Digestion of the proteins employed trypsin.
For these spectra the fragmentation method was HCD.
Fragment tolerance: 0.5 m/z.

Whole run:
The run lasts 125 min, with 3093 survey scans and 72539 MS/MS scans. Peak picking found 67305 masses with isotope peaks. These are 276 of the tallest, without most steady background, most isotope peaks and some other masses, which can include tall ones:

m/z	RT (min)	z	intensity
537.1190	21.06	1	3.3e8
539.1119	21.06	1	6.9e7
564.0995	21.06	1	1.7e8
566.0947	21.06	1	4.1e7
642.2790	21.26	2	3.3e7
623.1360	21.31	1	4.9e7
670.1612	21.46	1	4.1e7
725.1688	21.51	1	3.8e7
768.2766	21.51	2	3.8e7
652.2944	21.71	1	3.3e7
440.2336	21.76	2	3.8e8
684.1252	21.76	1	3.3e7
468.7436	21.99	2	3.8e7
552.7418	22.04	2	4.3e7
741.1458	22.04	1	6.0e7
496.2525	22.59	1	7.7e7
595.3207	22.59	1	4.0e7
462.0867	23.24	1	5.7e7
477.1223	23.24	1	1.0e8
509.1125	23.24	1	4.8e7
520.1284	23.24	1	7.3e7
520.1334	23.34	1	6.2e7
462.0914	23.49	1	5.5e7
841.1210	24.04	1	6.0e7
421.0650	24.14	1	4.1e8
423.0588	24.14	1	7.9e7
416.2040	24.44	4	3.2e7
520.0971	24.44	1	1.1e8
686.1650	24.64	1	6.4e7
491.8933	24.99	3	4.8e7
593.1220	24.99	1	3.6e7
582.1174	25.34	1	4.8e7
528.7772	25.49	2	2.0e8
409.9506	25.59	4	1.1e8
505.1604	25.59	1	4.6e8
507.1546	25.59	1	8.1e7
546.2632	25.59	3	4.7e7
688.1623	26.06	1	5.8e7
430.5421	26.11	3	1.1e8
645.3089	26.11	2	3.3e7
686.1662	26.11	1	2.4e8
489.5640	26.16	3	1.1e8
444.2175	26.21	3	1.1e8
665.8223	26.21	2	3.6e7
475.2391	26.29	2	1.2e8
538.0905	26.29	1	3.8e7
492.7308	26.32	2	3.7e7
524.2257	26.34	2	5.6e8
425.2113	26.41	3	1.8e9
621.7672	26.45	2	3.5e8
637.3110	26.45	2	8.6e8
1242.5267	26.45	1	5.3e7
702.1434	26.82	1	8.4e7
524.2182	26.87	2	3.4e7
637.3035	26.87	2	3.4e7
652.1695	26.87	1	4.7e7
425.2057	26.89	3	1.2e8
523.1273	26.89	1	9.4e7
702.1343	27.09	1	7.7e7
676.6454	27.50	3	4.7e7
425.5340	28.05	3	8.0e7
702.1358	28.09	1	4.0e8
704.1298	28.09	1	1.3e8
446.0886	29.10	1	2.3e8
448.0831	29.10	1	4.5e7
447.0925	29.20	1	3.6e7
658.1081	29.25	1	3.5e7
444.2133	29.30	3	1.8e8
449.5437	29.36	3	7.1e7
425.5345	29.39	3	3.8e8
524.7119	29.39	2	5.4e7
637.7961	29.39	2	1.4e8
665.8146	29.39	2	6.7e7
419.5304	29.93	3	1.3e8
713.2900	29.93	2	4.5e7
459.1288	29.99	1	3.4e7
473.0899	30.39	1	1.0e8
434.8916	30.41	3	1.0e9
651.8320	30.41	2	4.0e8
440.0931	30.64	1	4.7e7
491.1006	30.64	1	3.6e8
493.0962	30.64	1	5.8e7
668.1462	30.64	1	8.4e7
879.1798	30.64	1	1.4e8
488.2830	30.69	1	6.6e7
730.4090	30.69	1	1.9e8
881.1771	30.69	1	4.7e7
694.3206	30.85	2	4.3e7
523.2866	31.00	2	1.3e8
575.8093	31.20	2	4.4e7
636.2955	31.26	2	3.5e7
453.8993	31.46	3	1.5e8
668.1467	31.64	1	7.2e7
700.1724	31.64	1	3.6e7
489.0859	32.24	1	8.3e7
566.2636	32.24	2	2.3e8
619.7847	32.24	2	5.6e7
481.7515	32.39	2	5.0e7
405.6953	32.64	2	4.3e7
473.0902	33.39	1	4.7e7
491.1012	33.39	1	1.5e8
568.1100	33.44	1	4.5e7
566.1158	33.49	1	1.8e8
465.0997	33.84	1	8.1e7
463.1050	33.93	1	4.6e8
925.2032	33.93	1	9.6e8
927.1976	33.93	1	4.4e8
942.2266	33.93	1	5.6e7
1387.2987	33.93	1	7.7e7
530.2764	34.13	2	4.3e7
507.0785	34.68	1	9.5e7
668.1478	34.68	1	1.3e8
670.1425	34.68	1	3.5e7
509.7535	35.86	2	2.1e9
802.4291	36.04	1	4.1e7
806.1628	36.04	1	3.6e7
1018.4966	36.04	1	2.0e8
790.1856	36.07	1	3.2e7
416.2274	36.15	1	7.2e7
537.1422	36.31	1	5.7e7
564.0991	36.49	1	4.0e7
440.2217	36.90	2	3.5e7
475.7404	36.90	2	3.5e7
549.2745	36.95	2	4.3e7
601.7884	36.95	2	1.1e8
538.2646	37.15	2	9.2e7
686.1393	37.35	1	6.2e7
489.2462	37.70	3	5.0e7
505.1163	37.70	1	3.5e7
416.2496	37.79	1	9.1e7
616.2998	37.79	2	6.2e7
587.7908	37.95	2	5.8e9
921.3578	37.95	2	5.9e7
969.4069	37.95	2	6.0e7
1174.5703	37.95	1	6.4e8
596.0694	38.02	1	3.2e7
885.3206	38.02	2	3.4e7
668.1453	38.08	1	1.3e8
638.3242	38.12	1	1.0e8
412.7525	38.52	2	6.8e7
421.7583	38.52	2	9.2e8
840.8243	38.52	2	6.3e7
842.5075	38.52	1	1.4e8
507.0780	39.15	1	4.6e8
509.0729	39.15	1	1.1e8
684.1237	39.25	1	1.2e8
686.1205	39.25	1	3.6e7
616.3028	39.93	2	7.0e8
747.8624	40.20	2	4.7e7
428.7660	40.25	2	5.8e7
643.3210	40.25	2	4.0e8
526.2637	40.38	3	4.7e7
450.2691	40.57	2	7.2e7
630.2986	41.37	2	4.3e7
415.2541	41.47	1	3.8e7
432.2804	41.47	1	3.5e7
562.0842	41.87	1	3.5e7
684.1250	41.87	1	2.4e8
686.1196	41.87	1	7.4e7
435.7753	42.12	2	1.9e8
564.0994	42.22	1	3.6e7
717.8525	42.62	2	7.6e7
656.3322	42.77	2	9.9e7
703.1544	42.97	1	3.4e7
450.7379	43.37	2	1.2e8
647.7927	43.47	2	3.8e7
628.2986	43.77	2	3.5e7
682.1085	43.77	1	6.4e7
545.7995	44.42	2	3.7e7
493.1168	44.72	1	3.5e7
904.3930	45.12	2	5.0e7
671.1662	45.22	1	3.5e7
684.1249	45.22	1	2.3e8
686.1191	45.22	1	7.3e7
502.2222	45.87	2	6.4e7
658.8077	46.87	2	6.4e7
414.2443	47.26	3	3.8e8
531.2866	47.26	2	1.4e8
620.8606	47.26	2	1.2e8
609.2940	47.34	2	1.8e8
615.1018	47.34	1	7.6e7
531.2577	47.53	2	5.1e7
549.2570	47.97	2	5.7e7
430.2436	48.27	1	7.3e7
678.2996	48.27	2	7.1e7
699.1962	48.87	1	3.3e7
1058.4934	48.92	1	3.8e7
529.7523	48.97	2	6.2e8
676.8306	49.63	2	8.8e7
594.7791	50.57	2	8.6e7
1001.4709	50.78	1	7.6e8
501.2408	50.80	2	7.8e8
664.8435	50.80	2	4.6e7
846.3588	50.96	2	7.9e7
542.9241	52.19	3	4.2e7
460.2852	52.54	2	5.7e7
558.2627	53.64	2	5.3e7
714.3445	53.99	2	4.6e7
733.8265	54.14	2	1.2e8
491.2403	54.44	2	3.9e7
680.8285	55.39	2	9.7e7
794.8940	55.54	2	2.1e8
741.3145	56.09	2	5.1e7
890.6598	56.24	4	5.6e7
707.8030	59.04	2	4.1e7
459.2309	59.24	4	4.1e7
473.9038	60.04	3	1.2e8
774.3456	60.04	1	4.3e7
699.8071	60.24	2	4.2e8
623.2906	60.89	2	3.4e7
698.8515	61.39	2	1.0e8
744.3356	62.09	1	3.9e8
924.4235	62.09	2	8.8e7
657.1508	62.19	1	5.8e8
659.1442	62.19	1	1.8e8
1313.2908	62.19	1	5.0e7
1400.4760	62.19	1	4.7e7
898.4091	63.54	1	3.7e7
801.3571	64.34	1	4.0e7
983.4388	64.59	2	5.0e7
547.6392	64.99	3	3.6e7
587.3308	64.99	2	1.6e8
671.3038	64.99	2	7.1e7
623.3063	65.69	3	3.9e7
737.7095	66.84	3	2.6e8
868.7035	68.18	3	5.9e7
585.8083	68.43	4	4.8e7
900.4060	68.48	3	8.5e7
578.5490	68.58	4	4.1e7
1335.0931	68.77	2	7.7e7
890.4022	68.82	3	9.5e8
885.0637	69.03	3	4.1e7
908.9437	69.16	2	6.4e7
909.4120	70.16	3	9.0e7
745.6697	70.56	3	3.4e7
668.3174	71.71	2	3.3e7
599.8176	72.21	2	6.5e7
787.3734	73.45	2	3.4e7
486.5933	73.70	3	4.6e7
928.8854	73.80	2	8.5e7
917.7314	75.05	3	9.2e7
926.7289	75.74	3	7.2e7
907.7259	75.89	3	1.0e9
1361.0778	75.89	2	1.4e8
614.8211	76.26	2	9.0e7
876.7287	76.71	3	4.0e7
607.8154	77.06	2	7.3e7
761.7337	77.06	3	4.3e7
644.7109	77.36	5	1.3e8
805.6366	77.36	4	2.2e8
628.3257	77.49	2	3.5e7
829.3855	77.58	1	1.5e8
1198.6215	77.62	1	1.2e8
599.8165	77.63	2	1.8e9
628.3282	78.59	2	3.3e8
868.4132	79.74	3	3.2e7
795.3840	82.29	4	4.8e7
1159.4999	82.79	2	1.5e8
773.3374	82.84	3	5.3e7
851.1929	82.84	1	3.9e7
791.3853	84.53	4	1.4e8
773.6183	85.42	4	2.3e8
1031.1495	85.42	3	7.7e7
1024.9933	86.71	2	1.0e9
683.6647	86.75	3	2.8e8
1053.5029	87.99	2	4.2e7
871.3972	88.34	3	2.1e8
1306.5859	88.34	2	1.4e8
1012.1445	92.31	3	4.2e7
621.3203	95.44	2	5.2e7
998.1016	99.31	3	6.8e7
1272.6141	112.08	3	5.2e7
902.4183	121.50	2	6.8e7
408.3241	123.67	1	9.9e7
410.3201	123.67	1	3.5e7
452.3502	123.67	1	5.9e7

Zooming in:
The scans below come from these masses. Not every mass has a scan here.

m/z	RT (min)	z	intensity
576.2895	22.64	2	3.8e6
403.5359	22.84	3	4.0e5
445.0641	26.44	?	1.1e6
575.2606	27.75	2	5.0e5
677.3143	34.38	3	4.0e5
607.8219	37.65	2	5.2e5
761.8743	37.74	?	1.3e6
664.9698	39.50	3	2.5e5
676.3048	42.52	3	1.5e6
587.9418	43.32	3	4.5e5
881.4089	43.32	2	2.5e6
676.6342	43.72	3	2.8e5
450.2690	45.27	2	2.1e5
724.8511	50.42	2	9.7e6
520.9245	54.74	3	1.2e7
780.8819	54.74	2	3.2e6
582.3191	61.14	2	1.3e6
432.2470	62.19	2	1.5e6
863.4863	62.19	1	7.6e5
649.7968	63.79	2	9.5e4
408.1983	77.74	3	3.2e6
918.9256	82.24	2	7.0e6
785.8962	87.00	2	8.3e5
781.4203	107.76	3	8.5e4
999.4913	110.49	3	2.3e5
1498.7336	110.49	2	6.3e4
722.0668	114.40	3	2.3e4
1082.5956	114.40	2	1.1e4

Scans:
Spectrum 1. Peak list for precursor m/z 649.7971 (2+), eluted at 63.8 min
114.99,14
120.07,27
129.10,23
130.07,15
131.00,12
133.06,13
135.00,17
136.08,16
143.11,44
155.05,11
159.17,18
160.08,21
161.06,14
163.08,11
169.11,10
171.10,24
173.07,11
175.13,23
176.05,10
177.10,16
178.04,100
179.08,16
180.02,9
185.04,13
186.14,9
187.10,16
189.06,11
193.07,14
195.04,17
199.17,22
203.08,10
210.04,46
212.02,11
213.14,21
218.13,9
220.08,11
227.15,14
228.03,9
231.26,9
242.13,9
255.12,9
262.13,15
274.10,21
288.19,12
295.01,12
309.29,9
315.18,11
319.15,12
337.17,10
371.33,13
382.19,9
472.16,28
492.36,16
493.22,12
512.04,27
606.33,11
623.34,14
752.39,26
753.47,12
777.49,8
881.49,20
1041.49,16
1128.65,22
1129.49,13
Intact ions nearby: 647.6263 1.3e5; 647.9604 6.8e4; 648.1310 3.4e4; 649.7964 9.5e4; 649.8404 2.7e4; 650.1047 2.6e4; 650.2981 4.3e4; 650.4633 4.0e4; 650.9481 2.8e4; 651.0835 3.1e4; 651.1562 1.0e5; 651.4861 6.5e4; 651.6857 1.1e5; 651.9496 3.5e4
Best match: GLSC[+57.0215]EEMGFLR [99%]
Fragment assignments: {"y1 +R": 175.13, "y2 +L": 288.19, "y4 +GF": 492.36, "y5 +M": 623.34, "y6 +E": 752.39, "y7 +E": 881.49, "y8 +C[+57.0215]": 1041.49, "y9 +S": 1128.65, "b2 +GL": 171.10, "y5-NH3": 606.33, "a2": 143.11, "Imm-F": 120.07, "y6 iso1": 753.47, "y9 iso1": 1129.49}

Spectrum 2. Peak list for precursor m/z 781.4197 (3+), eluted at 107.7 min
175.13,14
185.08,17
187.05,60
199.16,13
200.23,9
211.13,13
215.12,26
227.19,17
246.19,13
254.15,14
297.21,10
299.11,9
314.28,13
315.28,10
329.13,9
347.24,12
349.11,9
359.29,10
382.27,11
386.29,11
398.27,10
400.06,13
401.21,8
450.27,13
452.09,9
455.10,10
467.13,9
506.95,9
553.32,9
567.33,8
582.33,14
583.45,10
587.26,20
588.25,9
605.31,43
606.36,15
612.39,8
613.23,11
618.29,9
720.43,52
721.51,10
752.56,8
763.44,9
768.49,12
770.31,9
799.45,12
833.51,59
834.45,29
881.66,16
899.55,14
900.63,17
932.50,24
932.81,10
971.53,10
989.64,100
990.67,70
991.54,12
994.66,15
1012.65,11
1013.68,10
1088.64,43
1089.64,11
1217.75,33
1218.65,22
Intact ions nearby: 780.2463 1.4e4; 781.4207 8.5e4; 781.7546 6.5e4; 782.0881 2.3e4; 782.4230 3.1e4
Best match: TLGGAVSLAELLEVGVLDEETAR [99%]
Fragment assignments: {"y1 +R": 175.13, "y2 +A": 246.19, "y3 +T": 347.24, "y5 +EE": 605.31, "y6 +D": 720.43, "y7 +L": 833.51, "y8 +V": 932.50, "y9 +G": 989.64, "y10 +V": 1088.64, "y11 +E": 1217.75, "b2 +TL": 215.12, "b10": 899.55, "b11 +L": 1012.65, "b11(2+)": 506.95, "y9-H2O": 971.53, "b5-H2O": 382.27, "b9-H2O": 752.56, "b11-H2O": 994.66, "y5 iso1": 606.36, "y6 iso1": 721.51, "y7 iso1": 834.45, "y9 iso1": 990.67, "y10 iso1": 1089.64, "y11 iso1": 1218.65}

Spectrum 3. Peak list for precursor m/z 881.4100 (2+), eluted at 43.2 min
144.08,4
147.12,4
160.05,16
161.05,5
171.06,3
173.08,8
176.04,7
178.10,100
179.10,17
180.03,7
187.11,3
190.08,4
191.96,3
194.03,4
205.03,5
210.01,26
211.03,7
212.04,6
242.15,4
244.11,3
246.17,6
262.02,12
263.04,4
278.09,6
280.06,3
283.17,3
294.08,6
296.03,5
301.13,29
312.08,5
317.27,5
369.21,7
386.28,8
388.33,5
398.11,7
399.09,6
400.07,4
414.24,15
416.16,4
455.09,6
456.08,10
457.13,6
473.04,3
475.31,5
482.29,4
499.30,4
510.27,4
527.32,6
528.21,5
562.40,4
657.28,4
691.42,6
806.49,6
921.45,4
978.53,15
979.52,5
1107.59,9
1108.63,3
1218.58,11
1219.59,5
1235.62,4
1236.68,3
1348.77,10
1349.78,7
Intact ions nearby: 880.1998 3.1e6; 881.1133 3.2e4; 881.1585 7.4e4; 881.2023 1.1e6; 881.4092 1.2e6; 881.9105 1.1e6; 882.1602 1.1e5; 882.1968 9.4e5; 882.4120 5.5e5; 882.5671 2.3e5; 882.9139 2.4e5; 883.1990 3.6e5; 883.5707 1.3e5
Best match: GDQLLQEGDDESSAAVK [99%]
Fragment assignments: {"y1 +K": 147.12, "y2 +V": 246.17, "y3 +A": 317.27, "y4 +A": 388.33, "y5 +S": 475.31, "y6 +S": 562.40, "y7 +E": 691.42, "y8 +D": 806.49, "y9 +D": 921.45, "y10 +G": 978.53, "y11 +E": 1107.59, "y12 +Q": 1235.62, "y13 +L": 1348.77, "b2 +GD": 173.08, "b3 +Q": 301.13, "b4 +L": 414.24, "b5 +L": 527.32, "y12-NH3": 1218.58, "b3-H2O": 283.17, "b5-NH3": 510.27, "a4": 386.28, "a5": 499.30, "y10 iso1": 979.52, "y11 iso1": 1108.63, "y12-NH3 iso1": 1219.59, "y12 iso1": 1236.68, "y13 iso1": 1349.78}

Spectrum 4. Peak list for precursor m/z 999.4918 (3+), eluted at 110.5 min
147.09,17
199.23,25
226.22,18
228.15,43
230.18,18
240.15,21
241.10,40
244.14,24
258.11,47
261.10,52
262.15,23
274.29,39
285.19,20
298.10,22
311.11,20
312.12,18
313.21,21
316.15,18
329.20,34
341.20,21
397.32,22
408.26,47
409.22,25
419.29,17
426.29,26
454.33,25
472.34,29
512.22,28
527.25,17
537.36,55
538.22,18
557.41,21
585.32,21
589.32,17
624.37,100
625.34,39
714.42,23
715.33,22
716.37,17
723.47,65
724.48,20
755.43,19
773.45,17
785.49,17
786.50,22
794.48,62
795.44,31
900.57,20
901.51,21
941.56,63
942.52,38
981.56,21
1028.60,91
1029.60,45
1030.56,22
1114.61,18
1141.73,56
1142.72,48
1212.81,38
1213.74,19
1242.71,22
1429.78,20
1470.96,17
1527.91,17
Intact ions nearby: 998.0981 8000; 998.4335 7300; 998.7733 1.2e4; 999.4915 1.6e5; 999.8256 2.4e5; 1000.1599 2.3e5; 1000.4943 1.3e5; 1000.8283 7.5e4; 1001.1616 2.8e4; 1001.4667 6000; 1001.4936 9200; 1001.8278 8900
Best match: LLGGLMEADVNEEGVQEALSFAVSEFNK [99%]
Fragment assignments: {"y1 +K": 147.09, "y2 +N": 261.10, "y3 +F": 408.26, "y4 +E": 537.36, "y5 +S": 624.37, "y6 +V": 723.47, "y7 +A": 794.48, "y8 +F": 941.56, "y9 +S": 1028.60, "y10 +L": 1141.73, "y11 +A": 1212.81, "b4": 341.20, "b5 +L": 454.33, "b6 +M": 585.32, "b7 +E": 714.42, "b8 +A": 785.49, "b9 +D": 900.57, "b12 +VNE": 1242.71, "b15 +EGV": 1527.91, "y2-NH3": 244.14, "b10-H2O": 981.56, "b15-H2O(2+)": 755.43, "a2": 199.23, "a6 or b11(2+)": 557.41, "y4 iso1": 538.22, "y5 iso1": 625.34, "y6 iso1": 724.48, "y7 iso1": 795.44, "y9 iso1": 1029.60, "y10 iso1": 1142.72, "y11 iso1": 1213.74}

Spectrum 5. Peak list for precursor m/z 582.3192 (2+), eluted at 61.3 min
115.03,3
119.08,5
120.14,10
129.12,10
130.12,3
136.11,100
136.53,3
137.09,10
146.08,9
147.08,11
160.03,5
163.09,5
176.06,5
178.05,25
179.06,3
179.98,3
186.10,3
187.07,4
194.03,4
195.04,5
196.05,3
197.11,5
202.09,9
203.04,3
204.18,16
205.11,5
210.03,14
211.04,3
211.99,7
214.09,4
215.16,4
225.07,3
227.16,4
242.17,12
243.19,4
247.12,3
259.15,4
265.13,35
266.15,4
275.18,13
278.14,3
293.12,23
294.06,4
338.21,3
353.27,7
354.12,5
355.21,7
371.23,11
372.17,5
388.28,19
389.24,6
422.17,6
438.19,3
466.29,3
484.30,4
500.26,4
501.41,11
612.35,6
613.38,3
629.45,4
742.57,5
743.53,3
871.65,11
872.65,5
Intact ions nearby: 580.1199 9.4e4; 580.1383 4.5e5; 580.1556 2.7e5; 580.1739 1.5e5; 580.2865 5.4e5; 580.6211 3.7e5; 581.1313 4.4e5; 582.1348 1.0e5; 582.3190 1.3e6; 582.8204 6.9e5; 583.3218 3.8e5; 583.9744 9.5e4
Best match: YEELQILAGK [99%]
Fragment assignments: {"y1 +K": 147.08, "y2 +G": 204.18, "y3 +A": 275.18, "y4 +L": 388.28, "y5 +I": 501.41, "y6 +Q": 629.45, "y7 +L": 742.57, "y8 +E": 871.65, "b2 +YE": 293.12, "b3 +E": 422.17, "y1-H2O": 129.12, "y2-H2O": 186.10, "y4-NH3": 371.23, "y5-NH3": 484.30, "y6-NH3": 612.35, "a2": 265.13, "y4 iso1": 389.24, "y7 iso1": 743.53, "y8 iso1": 872.65}

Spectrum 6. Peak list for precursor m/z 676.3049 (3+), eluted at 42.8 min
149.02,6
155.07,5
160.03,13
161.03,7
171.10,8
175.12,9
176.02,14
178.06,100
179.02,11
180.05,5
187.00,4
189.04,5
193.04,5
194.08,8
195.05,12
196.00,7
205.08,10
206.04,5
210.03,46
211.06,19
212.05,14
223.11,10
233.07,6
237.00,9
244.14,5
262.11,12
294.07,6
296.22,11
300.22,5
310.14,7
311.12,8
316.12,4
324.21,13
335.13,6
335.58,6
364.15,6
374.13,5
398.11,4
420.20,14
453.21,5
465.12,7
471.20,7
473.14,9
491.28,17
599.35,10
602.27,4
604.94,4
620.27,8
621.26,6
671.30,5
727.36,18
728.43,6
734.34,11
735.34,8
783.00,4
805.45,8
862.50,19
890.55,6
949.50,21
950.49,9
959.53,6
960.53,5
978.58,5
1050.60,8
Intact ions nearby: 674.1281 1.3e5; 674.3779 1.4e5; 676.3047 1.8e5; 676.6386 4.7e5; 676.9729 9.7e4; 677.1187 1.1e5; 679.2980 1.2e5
Best match: HWFQAGYSTSGANEAGTSR [99%]
Fragment assignments: {"y1 +R": 175.12, "y2 +S": 262.11, "y4 +GT": 420.20, "y5 +A": 491.28, "y6 +E": 620.27, "y7 +N": 734.34, "y8 +A": 805.45, "y9 +G": 862.50, "y10 +S": 949.50, "y11 +T": 1050.60, "b2 +HW": 324.21, "b3 +F": 471.20, "b4 +Q": 599.35, "b4(2+)": 300.22, "b6 +AG": 727.36, "b6(2+)": 364.15, "b7 +Y": 890.55, "y2-H2O": 244.14, "y6-H2O": 602.27, "b3-H2O": 453.21, "b8-H2O": 959.53, "a2": 296.22, "b6 iso1": 728.43, "y10 iso1": 950.49, "b8-H2O iso1": 960.53}

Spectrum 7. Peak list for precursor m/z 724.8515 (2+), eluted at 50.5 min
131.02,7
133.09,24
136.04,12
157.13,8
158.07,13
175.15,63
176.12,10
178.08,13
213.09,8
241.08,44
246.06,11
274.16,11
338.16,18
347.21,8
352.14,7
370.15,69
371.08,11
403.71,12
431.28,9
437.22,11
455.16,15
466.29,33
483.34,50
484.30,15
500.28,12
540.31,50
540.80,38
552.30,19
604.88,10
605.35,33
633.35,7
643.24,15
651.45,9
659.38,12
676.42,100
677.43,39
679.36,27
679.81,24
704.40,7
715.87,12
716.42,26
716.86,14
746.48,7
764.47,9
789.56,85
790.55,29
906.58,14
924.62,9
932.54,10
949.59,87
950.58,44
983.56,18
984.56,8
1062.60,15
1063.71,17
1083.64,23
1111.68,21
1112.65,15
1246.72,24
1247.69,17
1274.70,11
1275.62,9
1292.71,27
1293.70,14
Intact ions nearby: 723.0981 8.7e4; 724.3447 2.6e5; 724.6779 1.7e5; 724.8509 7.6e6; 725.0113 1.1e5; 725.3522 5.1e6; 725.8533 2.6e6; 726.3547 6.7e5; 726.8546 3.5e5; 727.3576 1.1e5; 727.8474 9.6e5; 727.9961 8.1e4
Best match: [-17.0265]-QEELC[+57.0215]LARQYR [99%]
Fragment assignments: {"y1 +R": 175.15, "y2 +Y": 338.16, "y3 +Q": 466.29, "y5(2+) +AR": 347.21, "y6(2+) +L": 403.71, "y8(2+) +LC[+57.0215]": 540.31, "y9(2+) +E": 604.88, "b2 +[-17.0265]-QE": 241.08, "b3 +E": 370.15, "b4 +L": 483.34, "b5 +C[+57.0215]": 643.24, "b8 +LAR": 983.56, "b9 +Q": 1111.68, "b10 +Y": 1274.70, "y1-H2O": 157.13, "y1-NH3": 158.07, "y5-NH3": 676.42, "y8-NH3": 1062.60, "b3-H2O": 352.14, "a2": 213.09, "a4": 455.16, "precursor-H2O(2+)": 715.87, "Imm-Y": 136.04, "b3 iso1": 371.08, "b4 iso1": 484.30, "y5-NH3 iso1": 677.43, "b8 iso1": 984.56, "b9 iso1": 1112.65, "b10 iso1": 1275.62}

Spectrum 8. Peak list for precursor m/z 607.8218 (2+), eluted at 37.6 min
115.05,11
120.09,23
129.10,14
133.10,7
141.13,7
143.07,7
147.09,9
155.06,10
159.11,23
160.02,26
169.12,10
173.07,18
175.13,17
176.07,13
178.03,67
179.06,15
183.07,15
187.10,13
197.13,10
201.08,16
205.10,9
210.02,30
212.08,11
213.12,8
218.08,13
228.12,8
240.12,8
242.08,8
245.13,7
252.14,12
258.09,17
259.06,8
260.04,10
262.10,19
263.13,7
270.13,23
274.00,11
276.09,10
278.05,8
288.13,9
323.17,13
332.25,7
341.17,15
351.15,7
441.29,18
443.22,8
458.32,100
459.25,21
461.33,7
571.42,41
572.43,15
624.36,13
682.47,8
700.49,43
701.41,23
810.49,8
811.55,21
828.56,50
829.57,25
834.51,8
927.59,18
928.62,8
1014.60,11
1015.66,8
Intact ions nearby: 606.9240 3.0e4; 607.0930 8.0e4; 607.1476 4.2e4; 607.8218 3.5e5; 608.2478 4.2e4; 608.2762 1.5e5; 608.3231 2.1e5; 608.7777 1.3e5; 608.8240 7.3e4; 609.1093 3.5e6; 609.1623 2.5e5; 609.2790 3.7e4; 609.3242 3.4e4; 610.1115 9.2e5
Best match: EASVQEIPVSR [99%]
Fragment assignments: {"y1 +R": 175.13, "y2 +S": 262.10, "y4 +PV": 458.32, "y5 +I": 571.42, "y6 +E": 700.49, "y7 +Q": 828.56, "y8 +V": 927.59, "y9 +S": 1014.60, "b2 +EA": 201.08, "b3 +S": 288.13, "y2-NH3": 245.13, "y4-NH3": 441.29, "y6-H2O": 682.47, "y7-H2O": 810.49, "b2-H2O": 183.07, "b3-H2O": 270.13, "a2": 173.07, "y4 iso1": 459.25, "y5 iso1": 572.43, "y6 iso1": 701.41, "y7 iso1": 829.57, "y8 iso1": 928.62, "y9 iso1": 1015.66}

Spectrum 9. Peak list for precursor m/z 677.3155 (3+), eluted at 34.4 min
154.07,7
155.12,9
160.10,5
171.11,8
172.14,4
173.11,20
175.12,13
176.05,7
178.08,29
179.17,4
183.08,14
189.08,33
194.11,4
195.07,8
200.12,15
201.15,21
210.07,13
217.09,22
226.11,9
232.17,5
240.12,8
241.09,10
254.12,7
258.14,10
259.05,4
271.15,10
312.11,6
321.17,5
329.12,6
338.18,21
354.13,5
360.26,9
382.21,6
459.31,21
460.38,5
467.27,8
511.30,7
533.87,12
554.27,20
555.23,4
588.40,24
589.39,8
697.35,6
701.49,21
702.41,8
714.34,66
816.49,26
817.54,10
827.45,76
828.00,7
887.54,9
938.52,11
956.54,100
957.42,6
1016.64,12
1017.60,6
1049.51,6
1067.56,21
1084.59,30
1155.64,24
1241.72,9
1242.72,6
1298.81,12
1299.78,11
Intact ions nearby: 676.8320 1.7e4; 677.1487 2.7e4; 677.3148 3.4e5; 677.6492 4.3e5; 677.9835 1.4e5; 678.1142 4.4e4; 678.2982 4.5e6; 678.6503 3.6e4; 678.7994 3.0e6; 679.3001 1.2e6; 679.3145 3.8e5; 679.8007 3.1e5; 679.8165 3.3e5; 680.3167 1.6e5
Best match: SEEEEKGPQEADLEVQGR [99%]
Fragment assignments: {"y1 +R": 175.12, "y2 +G": 232.17, "y3 +Q": 360.26, "y4 +V": 459.31, "y5 +E": 588.40, "y6 +L": 701.49, "y7 +D": 816.49, "y8 +A": 887.54, "y9 +E": 1016.64, "y11 +PQ": 1241.72, "y12 +G": 1298.81, "b2 +SE": 217.09, "a2": 189.08, "y13(2+) or b6-H2O": 714.34, "y4 iso1": 460.38, "y5 iso1": 589.39, "y6 iso1": 702.41, "y7 iso1": 817.54, "y9 iso1": 1017.60, "y11 iso1": 1242.72, "y12 iso1": 1299.78}

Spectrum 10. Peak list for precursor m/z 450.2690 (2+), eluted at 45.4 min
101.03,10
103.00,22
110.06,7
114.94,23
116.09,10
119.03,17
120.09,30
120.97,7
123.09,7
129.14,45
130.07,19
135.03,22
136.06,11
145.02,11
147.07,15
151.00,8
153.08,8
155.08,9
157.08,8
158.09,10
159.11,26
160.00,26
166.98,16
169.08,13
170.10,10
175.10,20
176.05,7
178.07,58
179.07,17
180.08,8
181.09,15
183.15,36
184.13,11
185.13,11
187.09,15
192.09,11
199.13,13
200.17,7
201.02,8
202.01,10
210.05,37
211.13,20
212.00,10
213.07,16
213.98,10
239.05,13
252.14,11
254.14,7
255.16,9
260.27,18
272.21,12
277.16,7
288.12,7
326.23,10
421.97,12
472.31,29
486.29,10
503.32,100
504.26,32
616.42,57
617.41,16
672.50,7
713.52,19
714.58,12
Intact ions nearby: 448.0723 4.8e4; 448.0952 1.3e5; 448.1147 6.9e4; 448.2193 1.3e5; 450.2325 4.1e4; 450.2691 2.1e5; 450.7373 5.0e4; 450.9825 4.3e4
Best match: VSPLGTLGR [85%]; else EGPLRLSK [5%]
Fragment assignments (best match): {"y1 +R": 175.10, "y5": 503.32, "y6 +L": 616.42, "y7 +P": 713.52, "b2 +VS": 187.09, "y1-H2O": 157.08, "y1-NH3": 158.09, "b2-H2O": 169.08, "a2": 159.11, "y5 iso1": 504.26, "y6 iso1": 617.41}

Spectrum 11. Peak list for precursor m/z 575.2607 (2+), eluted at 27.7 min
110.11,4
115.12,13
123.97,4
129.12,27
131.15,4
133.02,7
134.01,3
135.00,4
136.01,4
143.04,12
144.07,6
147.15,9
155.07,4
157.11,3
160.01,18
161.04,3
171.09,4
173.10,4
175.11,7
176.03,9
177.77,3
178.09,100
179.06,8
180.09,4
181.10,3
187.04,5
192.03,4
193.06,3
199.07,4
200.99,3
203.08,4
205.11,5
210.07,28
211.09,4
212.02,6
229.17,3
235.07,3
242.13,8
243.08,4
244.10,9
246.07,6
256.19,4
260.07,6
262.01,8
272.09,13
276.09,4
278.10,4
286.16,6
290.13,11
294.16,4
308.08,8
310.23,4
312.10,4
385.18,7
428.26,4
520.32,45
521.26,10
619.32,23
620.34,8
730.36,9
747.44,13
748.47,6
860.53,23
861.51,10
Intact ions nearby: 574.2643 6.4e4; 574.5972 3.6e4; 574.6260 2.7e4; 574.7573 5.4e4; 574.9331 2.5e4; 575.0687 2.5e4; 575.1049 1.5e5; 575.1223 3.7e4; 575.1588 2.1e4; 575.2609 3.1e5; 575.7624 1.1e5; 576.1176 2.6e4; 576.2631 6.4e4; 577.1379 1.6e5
Best match: EC[+57.0215]LQVGC[+57.0215]QR [99%]
Fragment assignments: {"y1 +R": 175.11, "y4 +GC[+57.0215]Q": 520.32, "y5 +V": 619.32, "y5(2+)": 310.23, "y6 +Q": 747.44, "y7 +L": 860.53, "b2 +EC[+57.0215]": 290.13, "y6-NH3": 730.36, "b2-H2O": 272.09, "b3-H2O": 385.18, "a2": 262.01, "y4 iso1": 521.26, "y5 iso1": 620.34, "y6 iso1": 748.47, "y7 iso1": 861.51}

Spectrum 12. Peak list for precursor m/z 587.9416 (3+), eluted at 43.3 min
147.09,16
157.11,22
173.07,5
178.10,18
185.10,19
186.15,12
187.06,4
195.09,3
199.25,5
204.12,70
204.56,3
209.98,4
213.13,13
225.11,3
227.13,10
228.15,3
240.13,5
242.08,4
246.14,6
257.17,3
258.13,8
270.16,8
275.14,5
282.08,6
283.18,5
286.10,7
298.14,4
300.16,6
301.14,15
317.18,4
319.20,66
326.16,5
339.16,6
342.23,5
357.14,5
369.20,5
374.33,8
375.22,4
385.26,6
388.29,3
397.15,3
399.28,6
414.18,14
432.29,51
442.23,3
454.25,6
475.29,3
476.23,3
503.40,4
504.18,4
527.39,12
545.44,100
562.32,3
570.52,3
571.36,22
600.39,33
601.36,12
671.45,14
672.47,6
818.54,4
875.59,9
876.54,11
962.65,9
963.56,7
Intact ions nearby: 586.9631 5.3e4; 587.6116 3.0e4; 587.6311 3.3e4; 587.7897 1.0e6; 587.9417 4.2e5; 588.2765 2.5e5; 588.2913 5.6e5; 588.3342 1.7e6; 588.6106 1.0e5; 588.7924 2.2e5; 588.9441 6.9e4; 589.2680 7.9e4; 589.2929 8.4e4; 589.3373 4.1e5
Same neutral mass as scan 3, at another charge and at about the same time. Shared peaks include that scan's b3, b4, y1, y2, y3, y4, y5 and y6.
Best match: GDQLLQEGDDESSAAVK [99%]
Fragment assignments: {"y1 +K": 147.09, "y2 +V": 246.14, "y3 +A": 317.18, "y4 +A": 388.29, "y5 +S": 475.29, "y6 +S": 562.32, "b2 +GD": 173.07, "b3 +Q": 301.14, "b4 +L": 414.18, "b11(2+)": 600.39, "y3-NH3": 300.16, "b4-NH3": 397.15, "b5 or b10-H2O(2+)": 527.39, "y11-H2O(2+) or y6-NH3": 545.44}

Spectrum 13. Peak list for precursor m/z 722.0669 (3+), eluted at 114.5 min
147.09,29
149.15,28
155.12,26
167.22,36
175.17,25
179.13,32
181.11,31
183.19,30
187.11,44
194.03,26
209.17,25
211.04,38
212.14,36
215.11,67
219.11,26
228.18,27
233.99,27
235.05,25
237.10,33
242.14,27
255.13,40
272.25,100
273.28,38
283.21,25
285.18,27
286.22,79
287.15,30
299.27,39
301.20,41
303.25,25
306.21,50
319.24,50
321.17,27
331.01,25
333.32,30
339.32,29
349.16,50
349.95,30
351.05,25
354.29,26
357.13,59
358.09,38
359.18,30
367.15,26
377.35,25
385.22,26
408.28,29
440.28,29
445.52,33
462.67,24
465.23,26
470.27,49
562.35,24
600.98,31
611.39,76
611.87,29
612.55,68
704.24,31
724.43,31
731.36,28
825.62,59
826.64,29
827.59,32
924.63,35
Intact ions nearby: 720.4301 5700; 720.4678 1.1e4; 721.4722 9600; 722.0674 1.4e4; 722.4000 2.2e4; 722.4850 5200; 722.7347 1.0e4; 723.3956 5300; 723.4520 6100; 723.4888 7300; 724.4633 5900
Best match: DVAAIVGDSIADLVTLPLEPR [99%]
Fragment assignments: {"y1 +R": 175.17, "y2 +P": 272.25, "y5 +PLE": 611.39, "y6 +L": 724.43, "y7 +T": 825.62, "y8 +V": 924.63, "b2 +DV": 215.11, "b3 +A": 286.22, "b5 +AI": 470.27, "b4-H2O": 339.32, "a2": 187.11, "y7 iso1": 826.64}

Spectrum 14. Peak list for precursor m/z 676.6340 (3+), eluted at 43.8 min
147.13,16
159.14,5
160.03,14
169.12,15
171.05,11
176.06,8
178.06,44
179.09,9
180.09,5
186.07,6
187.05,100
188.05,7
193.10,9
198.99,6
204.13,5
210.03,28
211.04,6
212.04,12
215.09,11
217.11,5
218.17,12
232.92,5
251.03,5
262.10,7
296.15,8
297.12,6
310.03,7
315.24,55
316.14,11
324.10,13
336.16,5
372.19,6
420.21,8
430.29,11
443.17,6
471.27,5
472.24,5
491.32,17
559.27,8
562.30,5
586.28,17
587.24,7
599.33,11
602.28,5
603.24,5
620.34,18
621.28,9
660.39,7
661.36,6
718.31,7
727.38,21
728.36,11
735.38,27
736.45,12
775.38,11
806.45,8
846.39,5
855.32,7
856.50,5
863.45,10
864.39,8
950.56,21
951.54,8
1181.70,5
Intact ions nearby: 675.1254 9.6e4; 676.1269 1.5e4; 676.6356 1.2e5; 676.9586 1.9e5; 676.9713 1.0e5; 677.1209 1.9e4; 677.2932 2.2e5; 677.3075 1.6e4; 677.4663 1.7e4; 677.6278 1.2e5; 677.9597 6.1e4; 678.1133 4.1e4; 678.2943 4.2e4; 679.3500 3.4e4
Compared with scan 6, the neutral mass is about 0.99 Da heavier. Shared peaks include that scan's b2, b3, b4, b6, y2, y4, y5 and y6.
Best match: HWFQAGYSTSGAN[+0.9840]EAGTSR [98%]
Fragment assignments: {"y2 +SR": 262.10, "y4 +GT": 420.21, "y5 +A": 491.32, "y6 +E": 620.34, "y7 +N[+0.9840]": 735.38, "y8 +A": 806.45, "y9 +G": 863.45, "y10 +S": 950.56, "b2 +HW": 324.10, "b3 +F": 471.27, "b4 +Q": 599.33, "b6 +AG": 727.38, "y6-H2O": 602.28, "y7-NH3": 718.31, "y9-NH3": 846.39, "a2": 296.15, "a3": 443.17, "Imm-W": 159.14, "y6 iso1": 621.28, "b6 iso1": 728.36, "y7 iso1": 736.45, "y10 iso1": 951.54}

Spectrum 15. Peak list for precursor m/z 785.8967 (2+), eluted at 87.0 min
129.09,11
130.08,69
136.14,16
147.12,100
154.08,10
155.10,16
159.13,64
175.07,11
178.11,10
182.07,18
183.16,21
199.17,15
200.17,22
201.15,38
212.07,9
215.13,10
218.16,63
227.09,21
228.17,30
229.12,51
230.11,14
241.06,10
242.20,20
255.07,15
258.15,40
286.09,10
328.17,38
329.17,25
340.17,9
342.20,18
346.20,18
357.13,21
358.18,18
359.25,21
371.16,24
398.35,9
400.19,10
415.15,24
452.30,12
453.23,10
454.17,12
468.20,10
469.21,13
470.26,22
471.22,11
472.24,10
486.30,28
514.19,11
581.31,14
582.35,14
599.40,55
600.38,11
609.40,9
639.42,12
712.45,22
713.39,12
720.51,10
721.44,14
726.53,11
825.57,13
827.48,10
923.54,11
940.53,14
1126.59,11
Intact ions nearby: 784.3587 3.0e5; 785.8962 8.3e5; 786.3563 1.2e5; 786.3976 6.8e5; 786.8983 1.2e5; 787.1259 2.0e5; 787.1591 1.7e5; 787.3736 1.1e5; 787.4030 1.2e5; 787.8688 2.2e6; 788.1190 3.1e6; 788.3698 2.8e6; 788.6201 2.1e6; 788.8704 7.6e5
Best match: IDLQEINNWVQAQ [85%]; else LDLQEINNWVQAQ [10%]
Fragment assignments (best match): {"y1 +Q": 147.12, "y2 +A": 218.16, "y3 +Q": 346.20, "b2 +ID": 229.12, "b3 +L": 342.20, "b4 +Q": 470.26, "b5 +E": 599.40, "b6 +I": 712.45, "b8 +NN": 940.53, "b9 +W": 1126.59, "y1-H2O": 129.09, "y1-NH3": 130.08, "y2-H2O": 200.17, "y3-H2O": 328.17, "b4-H2O": 452.30, "b5-H2O": 581.31, "b5-NH3": 582.35, "b8-NH3": 923.54, "a2": 201.15, "Imm-W": 159.13, "b5 iso1": 600.38, "b6 iso1": 713.39}

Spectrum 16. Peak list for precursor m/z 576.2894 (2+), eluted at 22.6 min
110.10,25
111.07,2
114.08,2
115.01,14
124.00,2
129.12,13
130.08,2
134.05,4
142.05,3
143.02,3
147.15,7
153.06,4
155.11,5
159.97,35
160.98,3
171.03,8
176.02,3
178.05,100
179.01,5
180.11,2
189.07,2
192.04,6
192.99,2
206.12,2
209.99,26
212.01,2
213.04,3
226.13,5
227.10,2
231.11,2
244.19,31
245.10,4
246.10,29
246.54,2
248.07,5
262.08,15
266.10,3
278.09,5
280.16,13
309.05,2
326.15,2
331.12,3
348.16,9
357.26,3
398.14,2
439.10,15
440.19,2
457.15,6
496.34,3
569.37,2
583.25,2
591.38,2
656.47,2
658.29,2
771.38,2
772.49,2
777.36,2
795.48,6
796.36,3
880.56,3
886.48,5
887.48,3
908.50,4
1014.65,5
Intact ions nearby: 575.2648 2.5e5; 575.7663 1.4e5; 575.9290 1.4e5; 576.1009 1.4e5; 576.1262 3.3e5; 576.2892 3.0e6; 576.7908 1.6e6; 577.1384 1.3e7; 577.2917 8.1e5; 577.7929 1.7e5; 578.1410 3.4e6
Best match: HKDDSPDLPK [99%]
Fragment assignments: {"y1 +K": 147.15, "y2 +P": 244.19, "y3 +L": 357.26, "y5 +PD": 569.37, "y6 +S": 656.47, "y7 +D": 771.38, "y8 +D": 886.48, "y9 +K": 1014.65, "b2 +HK": 266.10, "b4 +DD": 496.34, "b5 +S": 583.25, "b7 +PD": 795.48, "b8 +L": 908.50, "y1-H2O": 129.12, "y2-H2O": 226.13, "b7-H2O": 777.36, "a8": 880.56, "b7 iso1": 796.36, "y8 iso1": 887.48}

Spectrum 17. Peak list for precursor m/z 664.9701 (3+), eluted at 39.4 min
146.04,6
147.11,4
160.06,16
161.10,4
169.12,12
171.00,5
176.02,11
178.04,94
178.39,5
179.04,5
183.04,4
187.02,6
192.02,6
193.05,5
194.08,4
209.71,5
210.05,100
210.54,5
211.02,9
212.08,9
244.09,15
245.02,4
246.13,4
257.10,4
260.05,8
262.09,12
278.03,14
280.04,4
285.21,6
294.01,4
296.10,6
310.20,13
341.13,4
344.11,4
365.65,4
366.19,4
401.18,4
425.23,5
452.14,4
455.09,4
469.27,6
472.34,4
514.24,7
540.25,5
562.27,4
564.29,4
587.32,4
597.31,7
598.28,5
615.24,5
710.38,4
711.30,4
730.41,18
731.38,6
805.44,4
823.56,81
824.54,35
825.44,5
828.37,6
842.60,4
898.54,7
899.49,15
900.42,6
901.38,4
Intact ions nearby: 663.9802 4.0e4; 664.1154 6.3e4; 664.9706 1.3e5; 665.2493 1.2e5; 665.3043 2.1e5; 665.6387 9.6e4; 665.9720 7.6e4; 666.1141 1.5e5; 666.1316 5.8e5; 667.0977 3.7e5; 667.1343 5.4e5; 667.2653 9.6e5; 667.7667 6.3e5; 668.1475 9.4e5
Best match: FHPDTDDAPVPAPAGDQKD [90%]
Fragment assignments: {"y2 +KD": 262.09, "y5 +GDQ": 562.27, "y7 +PA": 730.41, "y9 +PA": 898.54, "b2 +FH": 285.21, "b7": 828.37, "b8 +A": 899.49, "y7 iso1": 731.38, "b8 iso1": 900.42}

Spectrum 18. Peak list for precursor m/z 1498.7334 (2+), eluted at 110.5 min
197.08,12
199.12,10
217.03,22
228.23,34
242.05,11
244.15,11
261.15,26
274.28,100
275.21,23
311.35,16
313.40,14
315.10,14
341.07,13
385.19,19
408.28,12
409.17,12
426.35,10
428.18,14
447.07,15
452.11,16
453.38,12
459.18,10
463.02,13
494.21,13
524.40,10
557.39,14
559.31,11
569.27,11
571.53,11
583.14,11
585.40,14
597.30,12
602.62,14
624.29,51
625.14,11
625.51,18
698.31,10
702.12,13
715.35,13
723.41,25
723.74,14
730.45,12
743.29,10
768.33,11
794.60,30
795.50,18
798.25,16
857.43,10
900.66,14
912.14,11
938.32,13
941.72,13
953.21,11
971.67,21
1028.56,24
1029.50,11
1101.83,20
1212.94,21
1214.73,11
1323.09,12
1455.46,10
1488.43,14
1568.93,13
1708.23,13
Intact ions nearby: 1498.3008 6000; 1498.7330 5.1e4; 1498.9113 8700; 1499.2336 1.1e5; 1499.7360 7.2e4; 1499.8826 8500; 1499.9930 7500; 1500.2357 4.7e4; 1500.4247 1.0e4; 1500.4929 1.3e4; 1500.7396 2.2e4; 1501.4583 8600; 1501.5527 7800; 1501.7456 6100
Same neutral mass as scan 4, at another charge and at about the same time. The peaks in common include that scan's b9, y2, y3, y5, y6, y7, y8 and y9.
Best match: LLGGLMEADVNEEGVQEALSFAVSEFNK [90%]
Fragment assignments: {"y2 +NK": 261.15, "y3 +F": 408.28, "y5 +SE": 624.29, "y6 +V": 723.41, "y7 +A": 794.60, "y8 +F": 941.72, "y9 +S": 1028.56, "y14": 1568.93, "b4": 341.07, "b6 +LM": 585.40, "b9 +EAD": 900.66, "y2-NH3": 244.15, "a2": 199.12, "a4": 313.40, "a5": 426.35, "a6": 557.39, "a10": 971.67, "a12": 1214.73, "y5 iso1": 625.14, "y7 iso1": 795.50, "y9 iso1": 1029.50}

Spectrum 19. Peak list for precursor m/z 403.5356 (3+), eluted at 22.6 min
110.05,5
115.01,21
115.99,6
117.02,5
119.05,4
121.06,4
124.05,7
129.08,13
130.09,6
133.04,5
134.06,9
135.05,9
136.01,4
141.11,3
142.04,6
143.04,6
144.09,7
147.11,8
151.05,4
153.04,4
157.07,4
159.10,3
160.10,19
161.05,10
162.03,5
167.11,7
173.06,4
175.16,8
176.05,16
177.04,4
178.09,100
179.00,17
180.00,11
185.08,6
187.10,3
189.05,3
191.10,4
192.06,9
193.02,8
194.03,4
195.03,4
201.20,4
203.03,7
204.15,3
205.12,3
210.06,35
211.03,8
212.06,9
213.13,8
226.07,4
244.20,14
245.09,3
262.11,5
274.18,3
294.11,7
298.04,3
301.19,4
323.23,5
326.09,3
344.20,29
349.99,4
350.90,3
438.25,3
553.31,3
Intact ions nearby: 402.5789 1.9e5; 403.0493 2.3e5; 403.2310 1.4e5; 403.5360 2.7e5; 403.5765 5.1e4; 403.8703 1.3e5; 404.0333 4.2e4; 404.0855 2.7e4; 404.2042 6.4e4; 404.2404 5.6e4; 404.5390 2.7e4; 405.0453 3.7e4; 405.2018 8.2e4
Best match: [+57.0215]-HKDDSPDLPK [30%]; else H[+57.0215]KDDSPDLPK [10%]; else none of these [60%]
Fragment assignments (best match): {"y1 +K": 147.11, "y2 +P": 244.20, "b2 +[+57.0215]-HK": 323.23, "b3 +D": 438.25, "b4 +D": 553.31, "y1-H2O": 129.08, "Imm-H": 110.05}

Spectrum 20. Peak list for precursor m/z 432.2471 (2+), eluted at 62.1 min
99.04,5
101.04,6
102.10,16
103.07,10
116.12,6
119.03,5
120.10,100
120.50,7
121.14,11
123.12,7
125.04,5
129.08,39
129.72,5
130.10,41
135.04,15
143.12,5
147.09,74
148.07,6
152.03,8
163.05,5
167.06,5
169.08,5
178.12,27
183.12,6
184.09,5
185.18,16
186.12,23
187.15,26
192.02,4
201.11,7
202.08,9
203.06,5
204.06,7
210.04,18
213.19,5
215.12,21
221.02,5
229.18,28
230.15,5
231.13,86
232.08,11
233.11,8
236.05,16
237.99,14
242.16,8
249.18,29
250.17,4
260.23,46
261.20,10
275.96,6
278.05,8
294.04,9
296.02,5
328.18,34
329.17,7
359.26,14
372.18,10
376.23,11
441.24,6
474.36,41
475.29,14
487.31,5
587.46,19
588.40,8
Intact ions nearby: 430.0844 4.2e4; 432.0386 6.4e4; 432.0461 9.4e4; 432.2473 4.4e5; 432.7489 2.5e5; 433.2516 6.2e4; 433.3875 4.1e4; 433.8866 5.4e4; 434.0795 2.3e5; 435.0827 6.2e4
Best match: EFLDVIK [85%]; else none of these [15%]
Fragment assignments: {"y1 +K": 147.09, "y2 +I": 260.23, "y3 +V": 359.26, "y4 +D": 474.36, "y5 +L": 587.46, "y1-H2O": 129.08, "y1-NH3": 130.10, "y2-H2O": 242.16, "b3-H2O": 372.18, "b4-H2O": 487.31, "a1": 102.10, "a2": 249.18, "Imm-F": 120.10, "y4 iso1": 475.29, "y5 iso1": 588.40}

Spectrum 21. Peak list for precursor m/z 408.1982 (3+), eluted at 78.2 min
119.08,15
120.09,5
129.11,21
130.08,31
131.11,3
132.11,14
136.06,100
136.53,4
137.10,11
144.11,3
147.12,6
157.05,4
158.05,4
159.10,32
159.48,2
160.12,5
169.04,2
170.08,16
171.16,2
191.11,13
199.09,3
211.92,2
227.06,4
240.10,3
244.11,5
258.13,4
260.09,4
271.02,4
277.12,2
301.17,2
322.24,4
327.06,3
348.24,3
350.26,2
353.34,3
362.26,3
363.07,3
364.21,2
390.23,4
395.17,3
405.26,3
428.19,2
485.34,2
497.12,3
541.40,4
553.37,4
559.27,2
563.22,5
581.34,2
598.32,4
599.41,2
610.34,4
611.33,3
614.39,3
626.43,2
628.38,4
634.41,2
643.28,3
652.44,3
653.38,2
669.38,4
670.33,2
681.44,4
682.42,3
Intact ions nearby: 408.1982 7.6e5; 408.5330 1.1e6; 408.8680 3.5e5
Best match: ASIGDPEGAFMK [40%]; else none of these [60%]
Fragment assignments: {"y1 +K": 147.12, "y5": 553.37, "b2 +AS": 159.10, "b6": 541.40, "y1-H2O": 129.11, "y1-NH3": 130.08}

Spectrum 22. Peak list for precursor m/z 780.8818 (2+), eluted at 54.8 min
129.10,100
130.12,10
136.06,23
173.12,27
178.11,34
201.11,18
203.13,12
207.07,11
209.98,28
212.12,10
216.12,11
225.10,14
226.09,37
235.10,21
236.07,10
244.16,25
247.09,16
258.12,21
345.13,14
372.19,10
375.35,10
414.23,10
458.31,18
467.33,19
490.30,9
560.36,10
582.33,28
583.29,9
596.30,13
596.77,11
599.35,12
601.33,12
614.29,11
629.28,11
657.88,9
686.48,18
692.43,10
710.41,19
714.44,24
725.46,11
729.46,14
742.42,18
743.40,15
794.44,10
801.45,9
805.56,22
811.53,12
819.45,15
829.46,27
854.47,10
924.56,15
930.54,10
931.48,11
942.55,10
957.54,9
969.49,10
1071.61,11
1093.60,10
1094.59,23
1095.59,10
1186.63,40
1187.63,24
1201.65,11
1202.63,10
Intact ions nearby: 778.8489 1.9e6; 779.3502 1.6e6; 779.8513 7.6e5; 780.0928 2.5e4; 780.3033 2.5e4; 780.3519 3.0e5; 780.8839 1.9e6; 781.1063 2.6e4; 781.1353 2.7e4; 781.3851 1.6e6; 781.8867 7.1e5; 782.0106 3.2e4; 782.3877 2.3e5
Best match: LSQEFHSLEDKLD [99%]
Fragment assignments: {"y2 +LD": 247.09, "y3 +K": 375.35, "y4 +D": 490.30, "y7 +SLE": 819.45, "b2 +LS": 201.11, "b4 +QE": 458.31, "b6 +FH": 742.42, "b7 +S": 829.46, "b8 +L": 942.55, "b9 +E": 1071.61, "b10 +D": 1186.63, "y5-H2O": 601.33, "b6-NH3": 725.46, "b7-H2O": 811.53, "b8-H2O": 924.56, "a2": 173.12, "y7-H2O or a7": 801.45, "b10 iso1": 1187.63}

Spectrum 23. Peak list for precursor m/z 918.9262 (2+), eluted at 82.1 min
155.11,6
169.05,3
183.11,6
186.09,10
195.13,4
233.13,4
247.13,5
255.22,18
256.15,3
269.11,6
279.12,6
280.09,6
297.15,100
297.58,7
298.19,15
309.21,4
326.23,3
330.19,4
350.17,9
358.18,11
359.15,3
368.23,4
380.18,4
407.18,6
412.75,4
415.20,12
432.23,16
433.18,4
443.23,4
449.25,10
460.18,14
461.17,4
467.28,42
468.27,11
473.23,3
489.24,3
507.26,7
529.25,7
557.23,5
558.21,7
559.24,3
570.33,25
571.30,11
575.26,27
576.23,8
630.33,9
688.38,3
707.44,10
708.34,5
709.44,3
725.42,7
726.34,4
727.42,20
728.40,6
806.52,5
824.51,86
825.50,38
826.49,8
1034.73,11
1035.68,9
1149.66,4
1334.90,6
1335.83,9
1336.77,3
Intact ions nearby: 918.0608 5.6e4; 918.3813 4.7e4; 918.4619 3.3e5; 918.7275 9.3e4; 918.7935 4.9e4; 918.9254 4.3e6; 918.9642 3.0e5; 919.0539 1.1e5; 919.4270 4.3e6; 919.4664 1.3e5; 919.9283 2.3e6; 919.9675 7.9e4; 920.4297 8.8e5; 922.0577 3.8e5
Best match: MDDHLPNLVNLSEDPQ [40%]; else none of these [60%]
Fragment assignments: {"y5": 575.26, "y6 +L": 688.38, "b2 +MD": 247.13, "b10": 1149.66, "y5-H2O": 557.23, "y5-NH3": 558.21, "y5-NH3 iso1": 559.24, "y5 iso1": 576.23}

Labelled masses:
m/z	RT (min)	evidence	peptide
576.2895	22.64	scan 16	HKDDSPDLPK
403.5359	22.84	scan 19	[+57.0215]-HKDDSPDLPK (only a guess)
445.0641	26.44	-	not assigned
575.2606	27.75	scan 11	EC[+57.0215]LQVGC[+57.0215]QR
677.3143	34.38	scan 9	SEEEEKGPQEADLEVQGR
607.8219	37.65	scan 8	EASVQEIPVSR
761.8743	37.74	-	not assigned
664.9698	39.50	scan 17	FHPDTDDAPVPAPAGDQKD
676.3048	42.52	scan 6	HWFQAGYSTSGANEAGTSR
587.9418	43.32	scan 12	GDQLLQEGDDESSAAVK
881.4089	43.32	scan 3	GDQLLQEGDDESSAAVK
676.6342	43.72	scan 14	HWFQAGYSTSGAN[+0.9840]EAGTSR
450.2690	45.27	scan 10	VSPLGTLGR
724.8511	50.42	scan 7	[-17.0265]-QEELC[+57.0215]LARQYR
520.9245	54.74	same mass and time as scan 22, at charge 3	LSQEFHSLEDKLD
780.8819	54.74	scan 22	LSQEFHSLEDKLD
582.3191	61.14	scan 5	YEELQILAGK
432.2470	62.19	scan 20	EFLDVIK
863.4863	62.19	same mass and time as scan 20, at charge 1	EFLDVIK
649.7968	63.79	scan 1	GLSC[+57.0215]EEMGFLR
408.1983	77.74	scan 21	ASIGDPEGAFMK (only a guess)
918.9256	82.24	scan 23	MDDHLPNLVNLSEDPQ (only a guess)
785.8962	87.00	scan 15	IDLQEINNWVQAQ
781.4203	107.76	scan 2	TLGGAVSLAELLEVGVLDEETAR
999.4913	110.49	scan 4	LLGGLMEADVNEEGVQEALSFAVSEFNK
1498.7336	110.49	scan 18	LLGGLMEADVNEEGVQEALSFAVSEFNK
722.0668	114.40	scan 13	DVAAIVGDSIADLVTLPLEPR
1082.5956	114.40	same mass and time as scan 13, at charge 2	DVAAIVGDSIADLVTLPLEPR